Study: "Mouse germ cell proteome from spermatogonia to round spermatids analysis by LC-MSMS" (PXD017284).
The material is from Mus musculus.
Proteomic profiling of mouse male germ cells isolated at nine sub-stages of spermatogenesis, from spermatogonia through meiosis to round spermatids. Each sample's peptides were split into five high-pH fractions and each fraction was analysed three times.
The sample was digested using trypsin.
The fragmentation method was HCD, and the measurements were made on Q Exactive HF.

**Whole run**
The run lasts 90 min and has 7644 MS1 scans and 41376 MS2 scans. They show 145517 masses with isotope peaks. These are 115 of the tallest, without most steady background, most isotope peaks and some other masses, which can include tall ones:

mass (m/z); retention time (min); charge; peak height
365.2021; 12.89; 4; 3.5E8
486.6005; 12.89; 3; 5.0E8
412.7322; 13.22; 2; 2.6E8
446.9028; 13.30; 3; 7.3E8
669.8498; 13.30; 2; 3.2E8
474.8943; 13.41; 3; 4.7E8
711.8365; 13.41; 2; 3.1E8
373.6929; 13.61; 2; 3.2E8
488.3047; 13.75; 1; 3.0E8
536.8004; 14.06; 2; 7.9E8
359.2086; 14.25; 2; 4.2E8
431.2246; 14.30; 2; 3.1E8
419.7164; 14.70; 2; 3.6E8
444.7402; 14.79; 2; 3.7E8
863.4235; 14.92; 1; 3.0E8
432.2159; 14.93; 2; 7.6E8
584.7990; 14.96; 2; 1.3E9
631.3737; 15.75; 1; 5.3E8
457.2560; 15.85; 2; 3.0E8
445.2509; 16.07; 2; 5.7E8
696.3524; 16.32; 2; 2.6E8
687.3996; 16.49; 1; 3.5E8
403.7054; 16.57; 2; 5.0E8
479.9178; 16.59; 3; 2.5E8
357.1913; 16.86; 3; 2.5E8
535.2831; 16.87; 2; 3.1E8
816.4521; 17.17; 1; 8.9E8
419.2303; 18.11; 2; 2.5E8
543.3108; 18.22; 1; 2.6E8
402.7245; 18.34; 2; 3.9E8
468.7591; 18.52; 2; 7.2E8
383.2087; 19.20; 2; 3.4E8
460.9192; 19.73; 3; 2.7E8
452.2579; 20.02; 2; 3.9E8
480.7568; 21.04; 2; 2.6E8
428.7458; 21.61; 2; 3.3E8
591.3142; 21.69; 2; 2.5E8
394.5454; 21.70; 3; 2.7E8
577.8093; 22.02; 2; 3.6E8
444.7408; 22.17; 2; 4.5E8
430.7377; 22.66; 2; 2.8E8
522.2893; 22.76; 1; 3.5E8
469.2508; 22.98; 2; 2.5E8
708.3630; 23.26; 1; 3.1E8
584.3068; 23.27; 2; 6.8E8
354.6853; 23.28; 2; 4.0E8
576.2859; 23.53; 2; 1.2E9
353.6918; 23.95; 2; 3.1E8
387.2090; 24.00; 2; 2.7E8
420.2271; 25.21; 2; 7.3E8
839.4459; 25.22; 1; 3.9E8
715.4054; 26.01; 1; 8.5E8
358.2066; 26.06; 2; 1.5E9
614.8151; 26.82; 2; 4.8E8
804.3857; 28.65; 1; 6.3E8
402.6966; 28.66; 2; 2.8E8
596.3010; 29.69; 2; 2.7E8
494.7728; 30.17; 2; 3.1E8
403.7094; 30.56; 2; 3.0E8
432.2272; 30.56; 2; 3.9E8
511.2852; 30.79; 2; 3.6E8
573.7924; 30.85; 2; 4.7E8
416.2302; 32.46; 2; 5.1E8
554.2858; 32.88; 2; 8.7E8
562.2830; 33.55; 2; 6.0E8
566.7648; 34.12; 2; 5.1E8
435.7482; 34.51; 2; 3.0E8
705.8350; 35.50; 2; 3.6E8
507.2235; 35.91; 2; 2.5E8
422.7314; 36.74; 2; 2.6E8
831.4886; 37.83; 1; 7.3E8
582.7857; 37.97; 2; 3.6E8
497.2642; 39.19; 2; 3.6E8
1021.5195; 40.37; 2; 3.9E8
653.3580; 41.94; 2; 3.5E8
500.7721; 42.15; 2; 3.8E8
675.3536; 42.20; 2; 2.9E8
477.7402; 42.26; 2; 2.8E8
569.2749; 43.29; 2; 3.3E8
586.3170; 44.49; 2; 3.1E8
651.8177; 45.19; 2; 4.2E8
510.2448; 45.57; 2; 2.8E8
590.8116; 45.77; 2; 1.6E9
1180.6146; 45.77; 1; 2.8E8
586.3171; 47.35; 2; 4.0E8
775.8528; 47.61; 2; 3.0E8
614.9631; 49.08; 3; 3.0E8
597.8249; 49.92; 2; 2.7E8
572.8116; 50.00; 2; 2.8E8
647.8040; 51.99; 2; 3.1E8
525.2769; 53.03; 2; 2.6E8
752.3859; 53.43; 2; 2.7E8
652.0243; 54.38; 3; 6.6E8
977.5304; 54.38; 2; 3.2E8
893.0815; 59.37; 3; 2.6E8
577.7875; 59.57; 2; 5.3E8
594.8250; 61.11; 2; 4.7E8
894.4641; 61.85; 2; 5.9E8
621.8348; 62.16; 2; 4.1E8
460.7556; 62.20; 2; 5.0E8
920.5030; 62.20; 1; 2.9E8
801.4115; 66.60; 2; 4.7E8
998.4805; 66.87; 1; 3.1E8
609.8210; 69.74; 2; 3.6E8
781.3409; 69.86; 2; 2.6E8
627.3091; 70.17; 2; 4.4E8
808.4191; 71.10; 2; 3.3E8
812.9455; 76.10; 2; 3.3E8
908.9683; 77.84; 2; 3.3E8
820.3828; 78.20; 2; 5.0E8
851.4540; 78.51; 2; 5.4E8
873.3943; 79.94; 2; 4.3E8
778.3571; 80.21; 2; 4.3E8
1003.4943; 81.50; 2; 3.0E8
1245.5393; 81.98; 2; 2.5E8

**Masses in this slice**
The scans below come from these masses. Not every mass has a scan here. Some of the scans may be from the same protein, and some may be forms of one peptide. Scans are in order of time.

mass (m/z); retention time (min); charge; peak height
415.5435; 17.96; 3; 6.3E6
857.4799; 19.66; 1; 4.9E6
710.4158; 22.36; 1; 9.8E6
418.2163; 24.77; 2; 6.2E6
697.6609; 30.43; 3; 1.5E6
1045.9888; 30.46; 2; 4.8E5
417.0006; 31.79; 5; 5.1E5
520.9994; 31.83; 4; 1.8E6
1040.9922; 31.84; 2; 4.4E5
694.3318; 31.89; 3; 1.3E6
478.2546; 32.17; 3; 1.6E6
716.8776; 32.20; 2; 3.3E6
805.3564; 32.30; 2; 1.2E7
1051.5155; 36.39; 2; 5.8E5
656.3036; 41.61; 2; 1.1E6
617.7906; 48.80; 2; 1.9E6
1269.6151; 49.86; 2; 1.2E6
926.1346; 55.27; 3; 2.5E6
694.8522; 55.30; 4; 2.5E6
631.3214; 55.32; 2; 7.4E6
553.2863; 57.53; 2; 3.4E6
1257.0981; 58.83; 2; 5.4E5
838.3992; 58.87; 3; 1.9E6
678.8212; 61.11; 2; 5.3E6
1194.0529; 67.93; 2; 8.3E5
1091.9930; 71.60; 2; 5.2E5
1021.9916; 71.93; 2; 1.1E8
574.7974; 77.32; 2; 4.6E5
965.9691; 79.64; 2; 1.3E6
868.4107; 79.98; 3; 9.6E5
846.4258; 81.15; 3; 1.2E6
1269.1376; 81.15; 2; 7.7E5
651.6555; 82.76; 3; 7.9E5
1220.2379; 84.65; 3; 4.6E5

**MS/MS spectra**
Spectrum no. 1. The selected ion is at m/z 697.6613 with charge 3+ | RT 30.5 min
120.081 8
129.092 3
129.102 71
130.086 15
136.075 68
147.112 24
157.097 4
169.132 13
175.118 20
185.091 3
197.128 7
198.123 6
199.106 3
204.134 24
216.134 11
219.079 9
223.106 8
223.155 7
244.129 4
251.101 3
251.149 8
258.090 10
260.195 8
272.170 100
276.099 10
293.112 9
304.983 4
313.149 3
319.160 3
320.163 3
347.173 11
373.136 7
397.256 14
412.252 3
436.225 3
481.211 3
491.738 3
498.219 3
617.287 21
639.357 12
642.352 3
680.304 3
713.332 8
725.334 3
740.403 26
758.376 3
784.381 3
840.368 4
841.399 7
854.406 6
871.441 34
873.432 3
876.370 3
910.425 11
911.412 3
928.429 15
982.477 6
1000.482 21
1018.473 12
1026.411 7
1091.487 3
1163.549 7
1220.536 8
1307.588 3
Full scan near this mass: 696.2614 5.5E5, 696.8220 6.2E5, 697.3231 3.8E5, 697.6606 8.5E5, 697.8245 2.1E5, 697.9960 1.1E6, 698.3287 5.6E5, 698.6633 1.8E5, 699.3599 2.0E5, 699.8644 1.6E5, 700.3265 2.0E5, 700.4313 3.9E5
Peak annotations: 129.102 -> y1-H2O; 136.075 -> immonium Y; 871.441 -> y7; 740.403 -> y6; 147.112 -> y1; 617.287 -> y10-NH3^2+; 1000.482 -> y8; 928.429 -> b10; 130.086 -> y1-NH3; 397.256 -> y3; 169.132 -> int(PV-CO); 639.357 -> y5; 910.425 -> b10-H2O; 216.134 -> b2; 293.112 -> int(YE); 223.106 -> int(SY-CO); 251.149 -> int(HI); 260.195 -> y2; 1220.536 -> b12; 841.399 -> b9; 373.136 -> int(N(+0.98)GEA); 1163.549 -> y9; 197.128 -> int(PV); 223.155 -> int(HI-CO); 982.477 -> y8-H2O; 198.123 -> b2-H2O; 854.406 -> y7-NH3; 157.097 -> b3^2+; 840.368 -> y15^2+; 498.219 -> int(PVN(+0.98)GE); 784.381 -> b8; 412.252 -> b4; 1091.487 -> b11; 185.091 -> int(SP); 911.412 -> b10-NH3; 481.211 -> int(TNQH); 491.738 -> y8-H2O^2+; 1307.588 -> y11; 436.225 -> y7^2+; 251.101 -> int(SY); 199.106 -> b2-NH3
Best candidate: KSPVN(+0.98)GEAGSYEMTNQHIK
Certainty: 95%

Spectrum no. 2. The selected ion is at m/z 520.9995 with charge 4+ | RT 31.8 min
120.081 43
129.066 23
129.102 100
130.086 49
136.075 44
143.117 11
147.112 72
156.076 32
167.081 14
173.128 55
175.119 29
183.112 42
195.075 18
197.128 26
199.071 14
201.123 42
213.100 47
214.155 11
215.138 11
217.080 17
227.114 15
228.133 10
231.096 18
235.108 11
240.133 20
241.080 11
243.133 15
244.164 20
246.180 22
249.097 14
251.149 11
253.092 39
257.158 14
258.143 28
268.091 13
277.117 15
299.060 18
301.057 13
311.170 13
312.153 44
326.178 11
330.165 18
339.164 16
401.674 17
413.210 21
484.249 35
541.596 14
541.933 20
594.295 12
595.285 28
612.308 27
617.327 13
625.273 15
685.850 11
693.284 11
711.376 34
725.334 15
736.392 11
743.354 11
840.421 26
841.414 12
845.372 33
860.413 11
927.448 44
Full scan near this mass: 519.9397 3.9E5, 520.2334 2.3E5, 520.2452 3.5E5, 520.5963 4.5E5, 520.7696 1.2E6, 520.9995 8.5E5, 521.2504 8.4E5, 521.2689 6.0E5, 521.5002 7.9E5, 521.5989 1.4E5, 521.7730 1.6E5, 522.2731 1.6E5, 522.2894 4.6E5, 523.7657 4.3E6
Peak annotations: 129.102 -> y1-H2O; 147.112 -> y1; 130.086 -> y1-NH3; 312.153 -> int(ESI-H2O); 120.081 -> immonium F; 845.372 -> b15-H2O^2+; 258.143 -> y2-NH3; 541.933 -> y14^3+ 13C; 231.096 -> a2; 330.165 -> int(ESI); 541.596 -> y14^3+; 257.158 -> y2-H2O; 617.327 -> y11^2+; 241.080 -> b2-H2O; 693.284 -> b6-H2O; 685.850 -> y12^2+
Best candidate: EESIHDHAMERPAFGVQK
Certainty: 90%

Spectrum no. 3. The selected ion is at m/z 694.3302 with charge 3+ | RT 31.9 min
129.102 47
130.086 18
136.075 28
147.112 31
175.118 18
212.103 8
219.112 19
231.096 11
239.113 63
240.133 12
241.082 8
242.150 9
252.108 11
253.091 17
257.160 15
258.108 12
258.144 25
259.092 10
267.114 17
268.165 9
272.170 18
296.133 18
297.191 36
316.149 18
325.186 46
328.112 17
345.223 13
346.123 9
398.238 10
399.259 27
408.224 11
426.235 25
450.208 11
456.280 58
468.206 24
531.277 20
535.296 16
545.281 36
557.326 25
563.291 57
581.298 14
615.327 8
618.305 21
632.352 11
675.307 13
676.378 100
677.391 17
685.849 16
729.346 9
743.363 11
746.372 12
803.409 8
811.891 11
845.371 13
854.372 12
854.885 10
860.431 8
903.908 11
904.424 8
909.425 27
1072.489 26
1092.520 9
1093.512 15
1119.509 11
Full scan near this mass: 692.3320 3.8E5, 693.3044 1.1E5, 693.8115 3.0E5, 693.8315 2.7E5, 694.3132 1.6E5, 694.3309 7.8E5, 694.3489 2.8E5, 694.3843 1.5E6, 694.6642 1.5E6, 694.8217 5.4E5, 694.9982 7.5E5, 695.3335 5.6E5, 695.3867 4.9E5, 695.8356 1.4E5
Peak annotations: 129.102 -> y1-H2O; 325.186 -> y6^2+; 147.112 -> y1; 258.144 -> y2-NH3; 130.086 -> y1-NH3; 328.112 -> b3-H2O; 685.849 -> y12^2+; 257.160 -> y2-H2O; 845.371 -> b15-H2O^2+; 854.372 -> b15^2+; 903.908 -> b16^2+; 231.096 -> a2; 811.891 -> y14^2+; 743.363 -> y13^2+; 259.092 -> b2; 346.123 -> b3; 241.082 -> b2-H2O
Best candidate: EESIHDHAMERPAFGVQK
Certainty: 99%

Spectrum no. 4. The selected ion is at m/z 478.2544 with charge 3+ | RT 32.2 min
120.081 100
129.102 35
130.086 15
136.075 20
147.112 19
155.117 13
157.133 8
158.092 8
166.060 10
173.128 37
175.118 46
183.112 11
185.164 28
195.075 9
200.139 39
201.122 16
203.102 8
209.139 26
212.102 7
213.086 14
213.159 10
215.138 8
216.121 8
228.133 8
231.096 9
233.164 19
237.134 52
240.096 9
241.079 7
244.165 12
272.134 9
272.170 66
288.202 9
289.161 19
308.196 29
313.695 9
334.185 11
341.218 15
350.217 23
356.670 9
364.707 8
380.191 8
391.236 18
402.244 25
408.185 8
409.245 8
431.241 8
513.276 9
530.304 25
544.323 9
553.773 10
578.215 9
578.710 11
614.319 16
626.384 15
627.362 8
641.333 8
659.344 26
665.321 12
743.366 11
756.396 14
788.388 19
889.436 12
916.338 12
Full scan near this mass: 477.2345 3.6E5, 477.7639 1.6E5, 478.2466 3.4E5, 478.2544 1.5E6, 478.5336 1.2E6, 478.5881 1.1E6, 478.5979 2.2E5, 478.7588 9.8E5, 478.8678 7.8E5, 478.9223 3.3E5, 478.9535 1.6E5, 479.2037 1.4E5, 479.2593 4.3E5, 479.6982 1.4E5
Peak annotations: 237.134 -> b2; 175.118 -> y1; 308.196 -> int(PPL); 209.139 -> a2; 659.344 -> y5; 530.304 -> y4; 402.244 -> y3; 289.161 -> y2; 788.388 -> y6; 756.396 -> b7-H2O; 889.436 -> y7; 334.185 -> b3; 544.323 -> b5; 513.276 -> y4-NH3; 272.134 -> y2-NH3; 627.362 -> b6-H2O; 216.121 -> b4^2+; 431.241 -> b4; 158.092 -> y1-NH3; 641.333 -> y5-H2O; 409.245 -> int(PPLT)
Best candidate: HVPPLTEEQLNR
Certainty: 99%

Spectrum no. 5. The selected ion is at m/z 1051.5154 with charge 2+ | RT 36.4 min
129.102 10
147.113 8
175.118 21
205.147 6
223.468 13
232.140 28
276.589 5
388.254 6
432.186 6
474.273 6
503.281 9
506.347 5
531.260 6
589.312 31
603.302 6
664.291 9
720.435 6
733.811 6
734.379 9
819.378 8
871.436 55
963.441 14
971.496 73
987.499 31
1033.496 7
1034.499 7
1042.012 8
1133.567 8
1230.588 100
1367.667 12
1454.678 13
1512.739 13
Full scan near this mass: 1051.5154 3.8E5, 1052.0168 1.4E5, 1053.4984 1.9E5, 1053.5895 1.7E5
Peak annotations: 1230.588 -> y12; 871.436 -> b9; 589.312 -> b13-H2O^2+; 232.140 -> y2; 175.118 -> y1; 963.441 -> y9; 1454.678 -> y14; 734.379 -> b8; 819.378 -> y7; 1042.012 -> precursor-H2O^2+; 603.302 -> y5
Best candidate: KGAGLGYSHPGLGSSEEIEGR as its M+1 isotope
Certainty: 90%

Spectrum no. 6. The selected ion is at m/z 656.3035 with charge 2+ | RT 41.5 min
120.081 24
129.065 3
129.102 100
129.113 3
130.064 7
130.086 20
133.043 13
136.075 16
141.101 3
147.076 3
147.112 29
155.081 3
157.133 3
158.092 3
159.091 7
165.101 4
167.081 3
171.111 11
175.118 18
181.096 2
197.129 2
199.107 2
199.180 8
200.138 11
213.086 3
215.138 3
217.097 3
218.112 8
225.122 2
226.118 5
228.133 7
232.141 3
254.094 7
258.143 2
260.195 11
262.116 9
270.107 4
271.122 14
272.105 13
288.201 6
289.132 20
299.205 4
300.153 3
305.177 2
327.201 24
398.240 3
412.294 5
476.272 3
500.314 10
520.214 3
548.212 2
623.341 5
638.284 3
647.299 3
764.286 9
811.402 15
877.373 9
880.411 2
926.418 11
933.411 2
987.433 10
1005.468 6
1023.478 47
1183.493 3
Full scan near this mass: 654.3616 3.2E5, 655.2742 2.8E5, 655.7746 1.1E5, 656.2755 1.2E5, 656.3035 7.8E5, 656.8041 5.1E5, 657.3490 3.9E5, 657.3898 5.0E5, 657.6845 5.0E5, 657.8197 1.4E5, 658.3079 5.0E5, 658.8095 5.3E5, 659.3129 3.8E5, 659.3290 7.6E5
Peak annotations: 129.102 -> y1-H2O; 1023.478 -> y9; 147.112 -> y1; 120.081 -> immonium F; 130.086 -> y1-NH3; 289.132 -> b2; 811.402 -> y7; 271.122 -> b2-H2O; 133.043 -> immonium C(cam); 272.105 -> b2-NH3; 260.195 -> y2; 926.418 -> y8; 1005.468 -> y9-H2O; 623.341 -> y5; 270.107 -> int(PN(+0.98)G); 476.272 -> y4; 1183.493 -> y10; 647.299 -> precursor-H2O^2+; 548.212 -> int(PN(+0.98)GMF)
Best candidate: KC(+57.02)PN(+0.98)GMFSEIK
Certainty: 99%

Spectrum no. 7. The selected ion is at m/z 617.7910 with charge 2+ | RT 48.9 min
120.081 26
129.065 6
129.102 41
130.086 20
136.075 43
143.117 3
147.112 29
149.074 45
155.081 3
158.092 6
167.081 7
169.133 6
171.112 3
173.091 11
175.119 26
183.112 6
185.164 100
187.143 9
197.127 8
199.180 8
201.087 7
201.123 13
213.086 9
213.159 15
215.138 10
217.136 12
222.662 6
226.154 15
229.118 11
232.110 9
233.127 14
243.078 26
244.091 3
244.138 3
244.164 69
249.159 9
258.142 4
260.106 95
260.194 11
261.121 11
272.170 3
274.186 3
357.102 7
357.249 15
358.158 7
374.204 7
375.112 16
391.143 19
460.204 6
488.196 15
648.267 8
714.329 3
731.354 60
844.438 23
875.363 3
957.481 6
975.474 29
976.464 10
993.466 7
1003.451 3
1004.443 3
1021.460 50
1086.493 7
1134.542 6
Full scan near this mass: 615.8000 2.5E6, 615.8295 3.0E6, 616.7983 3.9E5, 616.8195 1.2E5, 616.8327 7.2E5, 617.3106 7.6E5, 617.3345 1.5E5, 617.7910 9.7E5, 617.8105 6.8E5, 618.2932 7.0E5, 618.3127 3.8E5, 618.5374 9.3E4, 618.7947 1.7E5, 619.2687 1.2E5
Peak annotations: 260.106 -> b2; 244.164 -> y2; 731.354 -> y7; 129.102 -> y1-H2O; 975.474 -> y9; 147.112 -> y1; 243.078 -> b2-NH3; 844.438 -> y8; 130.086 -> y1-NH3; 391.143 -> b3; 375.112 -> int(N(+0.98)GSD); 357.249 -> y3; 226.154 -> y2-H2O; 232.110 -> a2; 714.329 -> y7-NH3
Best candidate: MQMIN(+0.98)GSDLPK
Certainty: 90%

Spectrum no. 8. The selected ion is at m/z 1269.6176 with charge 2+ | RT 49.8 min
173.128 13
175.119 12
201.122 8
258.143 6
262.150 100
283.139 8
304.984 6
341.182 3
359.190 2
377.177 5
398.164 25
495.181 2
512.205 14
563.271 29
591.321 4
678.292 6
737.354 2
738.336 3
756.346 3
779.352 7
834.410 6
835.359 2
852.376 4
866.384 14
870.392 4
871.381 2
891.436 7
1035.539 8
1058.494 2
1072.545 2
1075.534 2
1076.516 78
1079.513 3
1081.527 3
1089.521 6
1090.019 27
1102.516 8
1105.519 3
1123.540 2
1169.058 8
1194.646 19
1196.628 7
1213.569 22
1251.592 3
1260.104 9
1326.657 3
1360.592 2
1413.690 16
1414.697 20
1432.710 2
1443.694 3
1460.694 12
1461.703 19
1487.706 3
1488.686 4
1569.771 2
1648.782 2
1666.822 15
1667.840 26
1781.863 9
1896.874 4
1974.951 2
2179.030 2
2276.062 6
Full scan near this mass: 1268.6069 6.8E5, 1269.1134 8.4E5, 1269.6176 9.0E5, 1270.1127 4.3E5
Peak annotations: 262.150 -> y2; 1076.516 -> y10; 563.271 -> y5; 1090.019 -> y21^2+ 13C; 398.164 -> int(PGQD); 1213.569 -> y11; 1414.697 -> y13 13C; 1461.703 -> b15 13C; 1413.690 -> y13; 1666.822 -> y16; 512.205 -> int(PGQDN); 866.384 -> y8; 173.128 -> a2; 1460.694 -> b15; 175.119 -> y1; 1260.104 -> precursor-NH3^2+; 201.122 -> b2; 283.139 -> int(PGQ); 779.352 -> y7; 258.143 -> b3; 1089.521 -> y21^2+; 678.292 -> y6; 377.177 -> y3; 591.321 -> int(PGVSLH); 852.376 -> b9-H2O; 870.392 -> b9; 738.336 -> b8-H2O; 1326.657 -> y12; 1105.519 -> b12-H2O; 756.346 -> b8; 1443.694 -> b15-NH3; 341.182 -> b4-H2O; 1432.710 -> a15; 1058.494 -> y10-H2O; 1569.771 -> y15; 1123.540 -> b12; 359.190 -> b4
Best candidate: TVGTPGQDNPGVSLHPLSTDSVDSR as its M+2 isotope
Certainty: 85%
Could also be: TVGTPGQDN(+0.98)PGVSLHPLSTDSVDSR as its M+1 isotope (10%)
Either deamidation, or the instrument picked a heavier isotope.

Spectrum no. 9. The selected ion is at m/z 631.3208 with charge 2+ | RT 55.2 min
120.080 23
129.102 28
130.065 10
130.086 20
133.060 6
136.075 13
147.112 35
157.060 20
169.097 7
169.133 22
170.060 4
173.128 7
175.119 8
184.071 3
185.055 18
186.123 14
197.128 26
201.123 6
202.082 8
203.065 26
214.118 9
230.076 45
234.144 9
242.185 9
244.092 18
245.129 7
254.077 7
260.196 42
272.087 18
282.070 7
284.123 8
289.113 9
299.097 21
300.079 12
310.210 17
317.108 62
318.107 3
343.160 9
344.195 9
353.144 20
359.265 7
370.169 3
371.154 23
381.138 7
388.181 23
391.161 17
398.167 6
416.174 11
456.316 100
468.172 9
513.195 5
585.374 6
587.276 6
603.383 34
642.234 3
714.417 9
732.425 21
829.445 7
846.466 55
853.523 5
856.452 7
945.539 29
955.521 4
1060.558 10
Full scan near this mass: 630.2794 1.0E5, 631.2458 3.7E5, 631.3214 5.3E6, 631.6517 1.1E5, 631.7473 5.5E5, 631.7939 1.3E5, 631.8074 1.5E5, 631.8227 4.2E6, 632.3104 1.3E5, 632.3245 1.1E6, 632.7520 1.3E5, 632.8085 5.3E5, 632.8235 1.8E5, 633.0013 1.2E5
Peak annotations: 456.316 -> y4; 317.108 -> b3; 846.466 -> y7; 230.076 -> int(NN(+0.98)); 260.196 -> y2; 147.112 -> y1; 603.383 -> y5; 945.539 -> y8; 129.102 -> y1-H2O; 197.128 -> int(PV); 388.181 -> a4; 120.080 -> immonium F; 169.133 -> int(PV-CO); 299.097 -> b3-H2O; 732.425 -> y6; 130.086 -> y1-NH3; 244.092 -> int(NE); 185.055 -> b2-NH3; 310.210 -> int(PVL); 391.161 -> int(NEF); 186.123 -> int(VN-CO); 300.079 -> b3-NH3; 416.174 -> b4; 1060.558 -> y9; 714.417 -> y6-H2O; 214.118 -> int(VN); 343.160 -> int(VNE); 242.185 -> y2-H2O; 289.113 -> a3; 344.195 -> int(FPV); 202.082 -> b2; 829.445 -> y7-NH3; 245.129 -> int(FP); 359.265 -> y3; 398.167 -> b4-H2O; 513.195 -> b5-NH3; 184.071 -> b2-H2O; 642.234 -> b6-NH3
Best candidate: SNN(+0.98)VNEFPVLK
Certainty: 95%

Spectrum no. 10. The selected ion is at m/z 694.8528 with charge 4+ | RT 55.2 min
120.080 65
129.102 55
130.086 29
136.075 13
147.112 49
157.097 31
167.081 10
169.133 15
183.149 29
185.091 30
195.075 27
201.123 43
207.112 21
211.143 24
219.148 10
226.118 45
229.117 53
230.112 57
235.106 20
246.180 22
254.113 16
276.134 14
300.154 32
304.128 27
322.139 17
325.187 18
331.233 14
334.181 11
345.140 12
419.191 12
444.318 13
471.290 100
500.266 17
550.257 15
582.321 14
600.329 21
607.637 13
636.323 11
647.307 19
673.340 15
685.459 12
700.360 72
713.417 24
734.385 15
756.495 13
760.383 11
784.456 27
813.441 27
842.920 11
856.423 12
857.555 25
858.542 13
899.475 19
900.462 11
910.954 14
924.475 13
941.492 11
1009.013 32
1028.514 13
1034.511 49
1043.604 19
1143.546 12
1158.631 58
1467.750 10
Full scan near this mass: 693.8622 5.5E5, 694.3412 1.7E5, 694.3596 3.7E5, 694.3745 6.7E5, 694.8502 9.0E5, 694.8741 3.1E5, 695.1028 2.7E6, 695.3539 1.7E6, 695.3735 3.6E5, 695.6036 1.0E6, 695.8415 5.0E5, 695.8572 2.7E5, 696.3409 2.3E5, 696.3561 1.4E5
Peak annotations: 471.290 -> y4; 120.080 -> immonium F; 129.102 -> y1-H2O; 147.112 -> y1; 300.154 -> int(DAL); 1009.013 -> y18^2+; 130.086 -> y1-NH3; 183.149 -> a2; 304.128 -> int(SSF-H2O); 784.456 -> y7; 713.417 -> y6; 211.143 -> b2; 246.180 -> y2; 600.329 -> y5; 899.475 -> y8; 325.187 -> int(PQV); 322.139 -> int(SSF); 734.385 -> y13^2+; 550.257 -> int(PVHSE); 582.321 -> y5-H2O; 910.954 -> y16^2+; 607.637 -> y16^3+; 1028.514 -> y9; 1143.546 -> y10; 419.191 -> int(PSSF); 760.383 -> b7; 636.323 -> y11^2+; 1467.750 -> y13
Best candidate: LPSSFVEPVHSEPVKDEDALEPQVK
Certainty: 99%
Looks chimeric with: TQDGETALQLAIK/2 at m/z 694.37, with 230.112 -> b2; 331.233 -> y3; 345.140 -> b3; 444.318 -> y4; 685.459 -> y6; 756.495 -> y7; 1043.604 -> y10; 1158.631 -> y11

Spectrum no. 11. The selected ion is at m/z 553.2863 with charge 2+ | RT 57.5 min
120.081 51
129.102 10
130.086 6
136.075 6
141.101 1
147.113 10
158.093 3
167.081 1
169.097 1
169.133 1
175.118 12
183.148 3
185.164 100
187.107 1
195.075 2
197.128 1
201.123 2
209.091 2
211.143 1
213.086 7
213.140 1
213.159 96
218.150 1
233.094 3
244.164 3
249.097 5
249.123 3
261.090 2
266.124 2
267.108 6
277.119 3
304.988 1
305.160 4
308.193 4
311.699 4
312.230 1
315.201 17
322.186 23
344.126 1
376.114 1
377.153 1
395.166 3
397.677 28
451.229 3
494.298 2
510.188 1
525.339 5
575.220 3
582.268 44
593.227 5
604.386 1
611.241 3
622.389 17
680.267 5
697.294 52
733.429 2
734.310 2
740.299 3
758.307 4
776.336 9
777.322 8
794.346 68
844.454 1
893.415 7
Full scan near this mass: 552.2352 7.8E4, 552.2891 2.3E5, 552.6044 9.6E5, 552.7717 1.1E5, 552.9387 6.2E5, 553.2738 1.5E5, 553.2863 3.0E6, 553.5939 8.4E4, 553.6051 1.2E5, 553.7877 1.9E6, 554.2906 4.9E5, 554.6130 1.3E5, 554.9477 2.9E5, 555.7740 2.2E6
Peak annotations: 185.164 -> a2; 213.159 -> b2; 794.346 -> y6; 697.294 -> y5; 120.081 -> immonium F; 582.268 -> y4; 397.677 -> y6^2+; 322.186 -> y2; 175.118 -> y1; 776.336 -> y6-H2O; 777.322 -> y6-NH3; 893.415 -> y7; 213.086 -> int(PN(+0.98)); 680.267 -> y5-NH3; 305.160 -> y2-NH3; 233.094 -> int(ME-CO); 451.229 -> y3; 158.093 -> y1-NH3; 249.123 -> int(EF-CO); 277.119 -> int(EF); 261.090 -> int(ME); 312.230 -> b3; 197.128 -> int(VP); 169.133 -> int(VP-CO); 344.126 -> int(PN(+0.98)M); 376.114 -> int(N(+0.98)ME)
Best candidate: VIVPN(+0.98)MEFR
Certainty: 99%

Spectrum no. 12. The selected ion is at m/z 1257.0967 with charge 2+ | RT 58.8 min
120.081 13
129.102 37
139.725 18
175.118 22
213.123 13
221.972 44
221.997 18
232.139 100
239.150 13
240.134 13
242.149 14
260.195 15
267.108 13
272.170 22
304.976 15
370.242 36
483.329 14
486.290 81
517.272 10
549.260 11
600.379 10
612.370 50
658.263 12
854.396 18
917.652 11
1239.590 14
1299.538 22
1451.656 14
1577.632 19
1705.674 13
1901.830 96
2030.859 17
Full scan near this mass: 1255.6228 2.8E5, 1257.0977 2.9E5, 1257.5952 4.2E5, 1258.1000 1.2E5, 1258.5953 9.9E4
Peak annotations: 232.139 -> y2; 1901.830 -> y17; 612.370 -> b5; 370.242 -> b3; 175.118 -> y1; 1299.538 -> y12; 1577.632 -> y14; 854.396 -> y8; 2030.859 -> y18; 483.329 -> b4; 242.149 -> int(QL); 240.134 -> b2-NH3; 1705.674 -> y15; 239.150 -> b2-H2O; 120.081 -> immonium F; 549.260 -> y5
Best candidate: KQLIEPVQYDEQGMAFSTSEGR
Certainty: 90%

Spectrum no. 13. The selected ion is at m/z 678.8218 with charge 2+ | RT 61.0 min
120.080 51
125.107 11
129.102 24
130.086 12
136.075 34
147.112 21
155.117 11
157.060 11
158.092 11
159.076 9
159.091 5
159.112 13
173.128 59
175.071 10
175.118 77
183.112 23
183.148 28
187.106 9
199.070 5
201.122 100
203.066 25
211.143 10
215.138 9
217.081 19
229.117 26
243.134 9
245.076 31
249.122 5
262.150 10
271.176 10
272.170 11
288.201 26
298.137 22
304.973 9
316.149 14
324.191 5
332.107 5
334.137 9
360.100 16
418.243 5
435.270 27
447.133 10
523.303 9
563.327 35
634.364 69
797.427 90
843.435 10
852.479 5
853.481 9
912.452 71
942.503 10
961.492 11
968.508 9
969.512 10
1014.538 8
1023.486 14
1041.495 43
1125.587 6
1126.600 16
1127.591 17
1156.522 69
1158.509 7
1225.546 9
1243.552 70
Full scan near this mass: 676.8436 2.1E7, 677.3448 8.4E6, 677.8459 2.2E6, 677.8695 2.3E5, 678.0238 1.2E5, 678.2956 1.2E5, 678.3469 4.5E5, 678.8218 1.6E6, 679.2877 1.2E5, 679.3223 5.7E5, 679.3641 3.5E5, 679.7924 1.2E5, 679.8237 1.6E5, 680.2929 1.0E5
Peak annotations: 201.122 -> b2; 797.427 -> y6; 175.118 -> y1; 912.452 -> y7; 1243.552 -> y10; 634.364 -> y5; 1156.522 -> y9; 173.128 -> a2; 120.080 -> immonium F; 1041.495 -> y8; 563.327 -> y4; 136.075 -> immonium Y; 245.076 -> int(DE); 435.270 -> y3; 288.201 -> y2; 203.066 -> int(SD); 183.112 -> b2-H2O; 298.137 -> b3-H2O; 217.081 -> int(DE-CO); 360.100 -> int(DED); 1023.486 -> y8-H2O; 316.149 -> b3; 158.092 -> y1-NH3; 447.133 -> int(SDED); 175.071 -> int(SD-CO); 271.176 -> y2-NH3; 1225.546 -> y10-H2O; 418.243 -> y3-NH3; 332.107 -> int(SDE)
Best candidate: LSDEDYAQFIR
Certainty: 99%

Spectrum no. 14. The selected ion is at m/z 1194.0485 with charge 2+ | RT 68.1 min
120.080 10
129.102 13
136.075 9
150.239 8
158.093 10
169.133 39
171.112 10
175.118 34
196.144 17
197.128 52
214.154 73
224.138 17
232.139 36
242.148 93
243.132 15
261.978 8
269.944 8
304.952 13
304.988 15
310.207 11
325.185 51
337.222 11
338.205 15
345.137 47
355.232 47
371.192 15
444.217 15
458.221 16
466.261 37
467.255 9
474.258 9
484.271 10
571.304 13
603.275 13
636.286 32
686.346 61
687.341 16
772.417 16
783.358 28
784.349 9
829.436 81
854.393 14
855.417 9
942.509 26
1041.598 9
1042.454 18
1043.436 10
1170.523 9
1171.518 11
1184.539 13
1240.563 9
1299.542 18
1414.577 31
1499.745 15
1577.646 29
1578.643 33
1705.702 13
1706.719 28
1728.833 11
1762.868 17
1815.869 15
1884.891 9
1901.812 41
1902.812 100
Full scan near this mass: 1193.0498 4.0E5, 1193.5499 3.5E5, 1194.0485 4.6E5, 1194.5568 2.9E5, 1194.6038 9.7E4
Peak annotations: 1902.812 -> y17 13C; 242.148 -> b2; 214.154 -> a2; 197.128 -> int(PV); 325.185 -> int(PVQ); 355.232 -> b3; 1901.812 -> y17; 169.133 -> int(PV-CO); 466.261 -> b4-H2O; 232.139 -> y2; 175.118 -> y1; 1578.643 -> y14 13C; 636.286 -> y6; 1414.577 -> y13; 1577.646 -> y14; 783.358 -> y7; 1706.719 -> y15 13C; 1042.454 -> y10; 1299.542 -> y12; 224.138 -> b2-H2O; 243.132 -> int(IE); 338.205 -> b3-NH3; 854.393 -> y8; 1184.539 -> precursor-NH3^2+; 603.275 -> int(PVQYD); 1705.702 -> y15; 1171.518 -> y11 13C; 337.222 -> b3-H2O; 120.080 -> immonium F; 484.271 -> b4; 158.093 -> y1-NH3; 1170.523 -> y11; 136.075 -> immonium Y
Best candidate: QLIEPVQYDEQGMAFSTSEGR as its M+2 isotope
Certainty: 99%

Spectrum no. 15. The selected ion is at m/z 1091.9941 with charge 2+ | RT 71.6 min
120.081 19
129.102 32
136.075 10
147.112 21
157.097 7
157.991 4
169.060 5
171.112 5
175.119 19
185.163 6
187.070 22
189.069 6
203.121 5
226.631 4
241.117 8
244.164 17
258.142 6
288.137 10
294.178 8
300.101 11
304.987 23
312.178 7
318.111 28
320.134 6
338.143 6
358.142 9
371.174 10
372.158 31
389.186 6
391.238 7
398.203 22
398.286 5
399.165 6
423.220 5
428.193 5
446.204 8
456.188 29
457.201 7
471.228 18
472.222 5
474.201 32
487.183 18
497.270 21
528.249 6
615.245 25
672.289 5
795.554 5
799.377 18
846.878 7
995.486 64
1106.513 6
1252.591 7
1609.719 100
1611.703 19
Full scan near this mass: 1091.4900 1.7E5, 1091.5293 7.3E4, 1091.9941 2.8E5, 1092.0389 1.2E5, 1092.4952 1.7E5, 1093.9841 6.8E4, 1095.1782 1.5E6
Peak annotations: 1609.719 -> y13; 995.486 -> y8; 474.201 -> b5; 129.102 -> y1-H2O; 456.188 -> b5-H2O; 318.111 -> b3; 615.245 -> int(PMEEQ); 187.070 -> b2; 147.112 -> y1; 487.183 -> int(PMEE); 300.101 -> b3-H2O; 136.075 -> immonium Y; 288.137 -> int(GMV); 358.142 -> int(PME); 446.204 -> a5; 157.097 -> int(VG); 1252.591 -> y10; 1106.513 -> y9-NH3; 258.142 -> y2-H2O; 189.069 -> int(GM); 399.165 -> b4-H2O; 169.060 -> b2-H2O
Best candidate: EGMVGVPMEEQPVC(+57.02)SYLEK as its M+1 isotope
Certainty: 90%

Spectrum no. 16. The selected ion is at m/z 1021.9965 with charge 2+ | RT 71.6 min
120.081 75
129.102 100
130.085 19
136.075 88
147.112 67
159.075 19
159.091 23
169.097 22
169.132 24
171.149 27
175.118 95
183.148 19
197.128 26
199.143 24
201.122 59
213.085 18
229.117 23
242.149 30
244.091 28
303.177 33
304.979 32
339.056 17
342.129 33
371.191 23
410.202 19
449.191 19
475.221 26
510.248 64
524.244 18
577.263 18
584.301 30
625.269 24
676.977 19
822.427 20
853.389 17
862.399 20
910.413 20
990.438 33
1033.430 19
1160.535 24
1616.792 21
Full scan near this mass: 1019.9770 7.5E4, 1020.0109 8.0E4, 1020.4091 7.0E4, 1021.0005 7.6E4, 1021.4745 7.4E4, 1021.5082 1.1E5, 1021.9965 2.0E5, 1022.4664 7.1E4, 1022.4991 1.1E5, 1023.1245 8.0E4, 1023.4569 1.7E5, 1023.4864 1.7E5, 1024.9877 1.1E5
Peak annotations: none
Best candidate: unknown

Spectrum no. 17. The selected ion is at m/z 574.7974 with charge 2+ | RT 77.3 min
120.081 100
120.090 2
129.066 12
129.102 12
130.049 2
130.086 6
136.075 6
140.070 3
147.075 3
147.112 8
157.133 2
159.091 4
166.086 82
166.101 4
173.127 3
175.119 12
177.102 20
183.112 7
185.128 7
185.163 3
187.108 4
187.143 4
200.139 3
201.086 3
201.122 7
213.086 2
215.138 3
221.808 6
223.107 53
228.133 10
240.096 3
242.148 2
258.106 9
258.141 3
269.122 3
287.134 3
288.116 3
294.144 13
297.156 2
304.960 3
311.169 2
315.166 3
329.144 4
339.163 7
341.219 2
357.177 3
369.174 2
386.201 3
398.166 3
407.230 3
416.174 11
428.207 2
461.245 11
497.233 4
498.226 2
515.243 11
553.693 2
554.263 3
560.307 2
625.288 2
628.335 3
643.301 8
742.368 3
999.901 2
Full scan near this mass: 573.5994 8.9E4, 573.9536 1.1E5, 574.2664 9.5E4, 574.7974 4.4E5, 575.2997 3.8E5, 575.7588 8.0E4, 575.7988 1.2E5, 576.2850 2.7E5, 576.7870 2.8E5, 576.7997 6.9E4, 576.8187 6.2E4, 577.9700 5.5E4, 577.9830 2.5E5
Peak annotations: 120.081 -> immonium F; 166.086 -> y1; 223.107 -> y2; 294.144 -> y3; 129.066 -> b2; 515.243 -> b6; 416.174 -> int(SAEQ); 228.133 -> b3; 258.106 -> int(EQ); 643.301 -> b7; 185.128 -> int(IA); 339.163 -> int(EQV-H2O); 329.144 -> int(AEQ); 187.108 -> int(VS); 497.233 -> b6-H2O; 258.141 -> int(AVS); 240.096 -> int(EQ-H2O); 288.116 -> int(SAE); 742.368 -> b8; 201.086 -> int(AE); 200.139 -> a3; 386.201 -> b5; 315.166 -> b4; 407.230 -> y4; 357.177 -> int(EQV); 157.133 -> int(IA-CO); 625.288 -> b7-H2O; 341.219 -> int(QVI); 242.148 -> int(IAG); 297.156 -> b4-H2O
Best candidate: GAVSAEQVIAGF
Certainty: 99%

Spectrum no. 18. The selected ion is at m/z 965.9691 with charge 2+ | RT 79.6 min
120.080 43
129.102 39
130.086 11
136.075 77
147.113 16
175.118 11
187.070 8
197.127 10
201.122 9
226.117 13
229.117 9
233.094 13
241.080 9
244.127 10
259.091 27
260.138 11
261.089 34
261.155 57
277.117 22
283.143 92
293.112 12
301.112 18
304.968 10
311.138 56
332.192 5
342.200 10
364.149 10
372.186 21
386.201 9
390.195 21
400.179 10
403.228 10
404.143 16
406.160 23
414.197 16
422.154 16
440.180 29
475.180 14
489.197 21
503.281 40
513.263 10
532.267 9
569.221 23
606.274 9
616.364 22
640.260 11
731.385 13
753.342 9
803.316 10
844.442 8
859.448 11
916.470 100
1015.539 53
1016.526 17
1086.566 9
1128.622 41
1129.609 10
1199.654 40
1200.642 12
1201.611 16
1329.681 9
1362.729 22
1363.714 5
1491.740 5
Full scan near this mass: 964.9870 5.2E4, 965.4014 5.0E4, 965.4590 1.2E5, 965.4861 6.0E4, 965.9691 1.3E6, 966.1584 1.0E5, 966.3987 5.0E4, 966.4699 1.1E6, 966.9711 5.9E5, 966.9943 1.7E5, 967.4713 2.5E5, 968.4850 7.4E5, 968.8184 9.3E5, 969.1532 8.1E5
Peak annotations: 916.470 -> y8; 283.143 -> a2; 136.075 -> immonium Y; 261.155 -> y2; 311.138 -> b2; 1015.539 -> y9; 120.080 -> immonium F; 1128.622 -> y10; 503.281 -> y4; 1199.654 -> y11; 129.102 -> y1-H2O; 440.180 -> b3; 259.091 -> int(EE); 406.160 -> int(FEE); 569.221 -> b4; 616.364 -> y5; 277.117 -> int(FE); 1362.729 -> y12; 390.195 -> y3; 372.186 -> y3-H2O; 301.112 -> int(GQD); 422.154 -> int(EEY); 414.197 -> int(GQDI); 147.113 -> y1; 404.143 -> int(EEY-H2O); 731.385 -> y6; 293.112 -> int(EY); 130.086 -> y1-NH3; 859.448 -> y7; 364.149 -> int(EYA); 803.316 -> b6; 244.127 -> y2-NH3; 400.179 -> int(VGQD); 342.200 -> int(DIL); 229.117 -> int(DI); 201.122 -> int(DI-CO); 241.080 -> int(EE-H2O)
Best candidate: YFEEYALVGQDILENK
Certainty: 99%

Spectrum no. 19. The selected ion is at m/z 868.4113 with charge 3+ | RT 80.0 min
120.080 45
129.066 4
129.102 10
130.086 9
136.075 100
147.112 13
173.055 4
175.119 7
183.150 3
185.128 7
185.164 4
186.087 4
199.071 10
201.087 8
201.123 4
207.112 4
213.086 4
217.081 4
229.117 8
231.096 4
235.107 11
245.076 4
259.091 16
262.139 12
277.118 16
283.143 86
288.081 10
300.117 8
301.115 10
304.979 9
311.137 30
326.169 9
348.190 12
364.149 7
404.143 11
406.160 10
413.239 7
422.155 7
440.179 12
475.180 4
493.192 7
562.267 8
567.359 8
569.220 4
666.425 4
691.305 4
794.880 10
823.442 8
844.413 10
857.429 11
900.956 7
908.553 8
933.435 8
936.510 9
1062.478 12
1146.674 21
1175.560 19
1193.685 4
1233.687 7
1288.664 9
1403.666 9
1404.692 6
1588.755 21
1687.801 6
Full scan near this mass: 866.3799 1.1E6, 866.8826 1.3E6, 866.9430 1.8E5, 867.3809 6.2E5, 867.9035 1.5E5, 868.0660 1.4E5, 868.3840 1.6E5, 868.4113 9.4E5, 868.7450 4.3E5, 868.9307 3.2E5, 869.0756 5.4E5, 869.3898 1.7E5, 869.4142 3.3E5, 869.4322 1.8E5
Relative to scan 18, this peptide measures about 672.29 Da heavier. Shared peaks include that scan's b2, b3, b4 and y1. Shifted by that mass: scan 18's y2 to 933.435 (y7 here), y3 to 1062.478 (y8 here), y4 to 1175.560 (y9 here), y6 to 1403.666 (y11 here), y8 to 1588.755 (y13 here).
Peak annotations: 136.075 -> immonium Y; 283.143 -> a2; 120.080 -> immonium F; 311.137 -> b2; 1588.755 -> y13; 1175.560 -> y9; 277.118 -> int(FE); 259.091 -> int(EE); 147.112 -> y1; 440.179 -> b3; 262.139 -> y2; 1062.478 -> y8; 348.190 -> int(YAL); 404.143 -> int(EEY-H2O); 235.107 -> int(YA); 406.160 -> int(FEE); 844.413 -> y14^2+; 794.880 -> y13^2+; 129.102 -> y1-H2O; 301.115 -> int(GQD); 1403.666 -> y11; 130.086 -> y1-NH3; 229.117 -> int(DI); 933.435 -> y7; 364.149 -> int(EYA); 493.192 -> int(EEYA); 185.128 -> int(AL); 422.155 -> int(EEY); 900.956 -> y15^2+; 1687.801 -> y14; 691.305 -> y5; 207.112 -> int(YA-CO); 201.123 -> int(DI-CO); 569.220 -> b4; 186.087 -> int(GQ); 231.096 -> int(EE-CO)
Best candidate: YFEEYALVGQDILENKENWDK
Certainty: 99%

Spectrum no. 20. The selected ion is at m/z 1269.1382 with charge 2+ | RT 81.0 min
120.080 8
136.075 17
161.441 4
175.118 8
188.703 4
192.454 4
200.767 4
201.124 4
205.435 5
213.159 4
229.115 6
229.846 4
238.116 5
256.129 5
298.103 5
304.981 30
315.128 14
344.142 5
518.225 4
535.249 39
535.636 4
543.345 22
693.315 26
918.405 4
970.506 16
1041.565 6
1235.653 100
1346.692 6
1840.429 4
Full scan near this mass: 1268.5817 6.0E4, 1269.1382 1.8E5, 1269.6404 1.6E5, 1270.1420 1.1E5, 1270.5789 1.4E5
Peak annotations: 1235.653 -> y12; 543.345 -> y5; 970.506 -> y9; 315.128 -> b3; 120.080 -> immonium F; 1346.692 -> y13-H2O; 229.115 -> int(DL); 1041.565 -> y10; 238.116 -> int(APS-H2O); 298.103 -> b3-NH3; 344.142 -> int(DLD); 256.129 -> int(APS); 201.124 -> int(SL)
Best candidate: AQDLDFEQLLEPPAPSQDPVSLK
Certainty: 60%

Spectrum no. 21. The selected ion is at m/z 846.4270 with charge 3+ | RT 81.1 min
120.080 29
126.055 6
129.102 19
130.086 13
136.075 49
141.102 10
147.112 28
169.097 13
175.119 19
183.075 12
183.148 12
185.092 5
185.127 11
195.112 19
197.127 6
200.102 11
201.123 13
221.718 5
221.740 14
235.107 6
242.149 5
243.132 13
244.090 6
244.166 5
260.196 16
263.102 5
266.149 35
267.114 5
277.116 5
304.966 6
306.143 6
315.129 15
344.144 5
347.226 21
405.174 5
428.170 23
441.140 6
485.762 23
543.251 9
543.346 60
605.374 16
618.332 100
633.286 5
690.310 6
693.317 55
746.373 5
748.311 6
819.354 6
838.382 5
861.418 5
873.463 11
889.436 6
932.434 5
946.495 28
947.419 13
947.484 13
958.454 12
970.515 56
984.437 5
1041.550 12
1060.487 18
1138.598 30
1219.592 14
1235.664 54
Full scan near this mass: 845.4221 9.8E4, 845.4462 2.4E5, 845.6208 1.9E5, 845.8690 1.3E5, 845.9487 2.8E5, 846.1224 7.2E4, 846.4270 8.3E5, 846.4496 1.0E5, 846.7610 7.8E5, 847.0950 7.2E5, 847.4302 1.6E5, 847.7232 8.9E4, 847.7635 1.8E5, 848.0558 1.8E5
Peak annotations: 618.332 -> y12^2+; 543.346 -> y5; 970.515 -> y9; 1235.664 -> y12; 266.149 -> int(PPA); 1138.598 -> y11; 120.080 -> immonium F; 147.112 -> y1; 485.762 -> y9^2+; 347.226 -> y3; 129.102 -> y1-H2O; 195.112 -> int(PP); 1060.487 -> b9; 260.196 -> y2; 315.129 -> b3; 169.097 -> int(PA); 947.419 -> b8; 201.123 -> int(SL); 130.086 -> y1-NH3; 243.132 -> int(LE); 183.075 -> b2-NH3; 1041.550 -> y10; 200.102 -> b2; 873.463 -> y8; 141.102 -> int(PA-CO); 543.251 -> b5; 197.127 -> int(PV); 235.107 -> int(DF-CO); 819.354 -> b7; 244.090 -> int(QD); 690.310 -> b6; 277.116 -> int(FE); 344.144 -> int(DLD); 263.102 -> int(DF); 185.092 -> int(PS); 242.149 -> int(QL); 405.174 -> int(FEQ)
Best candidate: AQDLDFEQLLEPPAPSQDPVSLK
Certainty: 99%

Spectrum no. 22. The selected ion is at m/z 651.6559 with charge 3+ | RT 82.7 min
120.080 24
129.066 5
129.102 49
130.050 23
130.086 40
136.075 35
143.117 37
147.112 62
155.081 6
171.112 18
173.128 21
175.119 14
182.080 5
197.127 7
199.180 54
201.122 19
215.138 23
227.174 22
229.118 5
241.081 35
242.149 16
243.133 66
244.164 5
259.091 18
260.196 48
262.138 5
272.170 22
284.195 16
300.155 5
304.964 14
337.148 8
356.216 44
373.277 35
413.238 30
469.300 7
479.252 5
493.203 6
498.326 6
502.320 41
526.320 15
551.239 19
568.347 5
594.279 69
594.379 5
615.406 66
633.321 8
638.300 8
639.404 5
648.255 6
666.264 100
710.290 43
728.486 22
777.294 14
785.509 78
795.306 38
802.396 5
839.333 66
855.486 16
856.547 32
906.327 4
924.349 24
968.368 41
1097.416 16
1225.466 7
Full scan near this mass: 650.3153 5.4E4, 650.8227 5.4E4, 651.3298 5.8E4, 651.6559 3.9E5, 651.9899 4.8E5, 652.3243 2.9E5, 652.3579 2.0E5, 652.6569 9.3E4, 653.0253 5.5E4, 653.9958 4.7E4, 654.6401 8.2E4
Peak annotations: 785.509 -> y7; 243.133 -> int(LE); 615.406 -> y5; 839.333 -> b7; 147.112 -> y1; 199.180 -> a2; 129.102 -> y1-H2O; 260.196 -> y2; 356.216 -> int(LLE); 710.290 -> b6; 502.320 -> y4; 968.368 -> b8; 130.086 -> y1-NH3; 143.117 -> int(GL-CO); 241.081 -> int(EE-H2O); 373.277 -> y3; 856.547 -> y8; 413.238 -> int(GLLE); 215.138 -> int(LE-CO); 728.486 -> y6; 227.174 -> b2; 259.091 -> int(EE); 171.112 -> int(GL); 242.149 -> int(LQ); 1097.416 -> b9; 284.195 -> int(GLL); 469.300 -> int(LLEL); 1225.466 -> b11; 129.066 -> int(AG)
Best candidate: LLQTDDEEEAGLLELLK with an aluminium ion in place of three protons (+23.958 Da) (unlocalised)
Certainty: 90%

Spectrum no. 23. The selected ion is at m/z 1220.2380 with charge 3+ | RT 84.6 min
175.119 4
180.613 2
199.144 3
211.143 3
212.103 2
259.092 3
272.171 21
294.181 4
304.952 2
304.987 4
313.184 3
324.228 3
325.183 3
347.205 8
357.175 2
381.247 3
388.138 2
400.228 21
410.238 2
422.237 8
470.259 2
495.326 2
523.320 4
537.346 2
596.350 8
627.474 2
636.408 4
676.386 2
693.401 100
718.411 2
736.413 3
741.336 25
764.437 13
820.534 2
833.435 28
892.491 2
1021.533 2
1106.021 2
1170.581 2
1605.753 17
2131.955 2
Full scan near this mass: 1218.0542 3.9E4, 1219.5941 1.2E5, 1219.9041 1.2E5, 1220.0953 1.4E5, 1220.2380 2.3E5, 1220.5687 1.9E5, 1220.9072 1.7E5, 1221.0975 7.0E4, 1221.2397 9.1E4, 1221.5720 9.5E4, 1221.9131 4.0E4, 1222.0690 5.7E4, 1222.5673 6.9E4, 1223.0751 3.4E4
Peak annotations: 693.401 -> y6; 272.171 -> y2; 400.228 -> y3; 764.437 -> y7; 596.350 -> y5; 422.237 -> int(PPVQ); 347.205 -> y6^2+; 175.119 -> y1; 523.320 -> b5; 294.181 -> int(PPV); 636.408 -> b6; 313.184 -> b3; 381.247 -> int(PLIG); 211.143 -> int(PL); 325.183 -> int(NPL); 324.228 -> int(PLI); 199.144 -> b2; 259.092 -> int(EE); 495.326 -> a5; 212.103 -> int(NP); 892.491 -> y8; 1021.533 -> y9; 410.238 -> b4
Best candidate: VVNPLIGLLGEYGGDSDYEEEEEEEQAPPVQPR as its M+1 isotope
Certainty: 90%

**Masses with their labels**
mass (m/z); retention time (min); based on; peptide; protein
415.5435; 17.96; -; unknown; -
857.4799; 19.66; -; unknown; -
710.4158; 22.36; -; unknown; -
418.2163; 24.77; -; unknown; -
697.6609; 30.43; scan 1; KSPVN(+0.98)GEAGSYEMTNQHIK; Ctdspl2
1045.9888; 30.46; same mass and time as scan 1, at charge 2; KSPVN(+0.98)GEAGSYEMTNQHIK; Ctdspl2
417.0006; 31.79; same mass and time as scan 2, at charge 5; EESIHDHAMERPAFGVQK; Rbm6
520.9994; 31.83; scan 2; EESIHDHAMERPAFGVQK; Rbm6
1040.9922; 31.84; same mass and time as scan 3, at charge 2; EESIHDHAMERPAFGVQK; Rbm6
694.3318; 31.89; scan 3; EESIHDHAMERPAFGVQK; Rbm6
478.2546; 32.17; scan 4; HVPPLTEEQLNR; Ctdspl2
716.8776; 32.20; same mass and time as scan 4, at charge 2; HVPPLTEEQLNR; Ctdspl2
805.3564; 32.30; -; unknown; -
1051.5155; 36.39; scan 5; KGAGLGYSHPGLGSSEEIEGR as its M+1 isotope; Rbm6
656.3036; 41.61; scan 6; KC(+57.02)PN(+0.98)GMFSEIK; Lig3
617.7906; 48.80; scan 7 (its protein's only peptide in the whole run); MQMIN(+0.98)GSDLPK; Ltv1 (rests on one peptide)
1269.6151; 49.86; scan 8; TVGTPGQDNPGVSLHPLSTDSVDSR as its M+2 isotope; Arhgef1
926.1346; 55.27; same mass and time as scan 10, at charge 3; LPSSFVEPVHSEPVKDEDALEPQVK; Akap1
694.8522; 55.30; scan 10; LPSSFVEPVHSEPVKDEDALEPQVK; Akap1
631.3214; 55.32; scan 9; SNN(+0.98)VNEFPVLK; Cse1l
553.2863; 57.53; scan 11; VIVPN(+0.98)MEFR; Cse1l
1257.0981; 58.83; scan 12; KQLIEPVQYDEQGMAFSTSEGR; Mrps9
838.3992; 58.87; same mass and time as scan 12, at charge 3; KQLIEPVQYDEQGMAFSTSEGR; Mrps9
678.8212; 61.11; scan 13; LSDEDYAQFIR; Mrps9
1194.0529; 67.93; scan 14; QLIEPVQYDEQGMAFSTSEGR as its M+2 isotope; Mrps9
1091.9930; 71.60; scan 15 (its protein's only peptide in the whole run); EGMVGVPMEEQPVC(+57.02)SYLEK as its M+1 isotope; Paat (rests on one peptide)
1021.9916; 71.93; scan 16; unknown; -
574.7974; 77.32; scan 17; GAVSAEQVIAGF; Pfdn2
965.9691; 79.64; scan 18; YFEEYALVGQDILENK; Prim1
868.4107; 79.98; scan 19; YFEEYALVGQDILENKENWDK; Prim1
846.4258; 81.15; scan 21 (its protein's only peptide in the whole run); AQDLDFEQLLEPPAPSQDPVSLK; Paat (rests on one peptide)
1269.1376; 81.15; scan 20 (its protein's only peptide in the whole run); AQDLDFEQLLEPPAPSQDPVSLK (uncertain); Paat, if the peptide is right (rests on one peptide)
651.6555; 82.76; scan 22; LLQTDDEEEAGLLELLK with an aluminium ion in place of three protons (+23.958 Da); the site is not settled; Cse1l
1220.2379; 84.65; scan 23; VVNPLIGLLGEYGGDSDYEEEEEEEQAPPVQPR as its M+1 isotope; Rbm6

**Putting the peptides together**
- Scans 1 and 4: 2 peptides of CTD small phosphatase-like protein 2 (Ctdspl2, Q8BG15). These scans cover residues 103-121 and 262-273 of its 465 residues.
- Scans 2, 3, 5 and 23: 3 peptides of RNA binding motif protein 6 (Rbm6, S4R1W5). These scans cover residues 314-331, 894-926 and 1061-1081 of its 1118 residues.
- Scans 9, 11 and 22: 3 peptides of Exportin-2 (Cse1l, Q9ERK4). These scans cover residues 252-268, 347-355 and 471-481 of its 971 residues.
- Scans 12, 13 and 14: 3 peptides of Small ribosomal subunit protein uS9m (Mrps9, Q9D7N3). These scans cover residues 207-217 and 248-269 of its 390 residues.
- Scans 15 and 21: 2 peptides of ATPase PAAT (Paat, Q9D2Q3). These scans cover residues 40-62 and 361-379 of its 444 residues. Scan 20 may belong here too.
- Scans 18 and 19: 2 peptides of DNA primase small subunit (Prim1, P20664). These scans cover residues 222-242 of its 417 residues.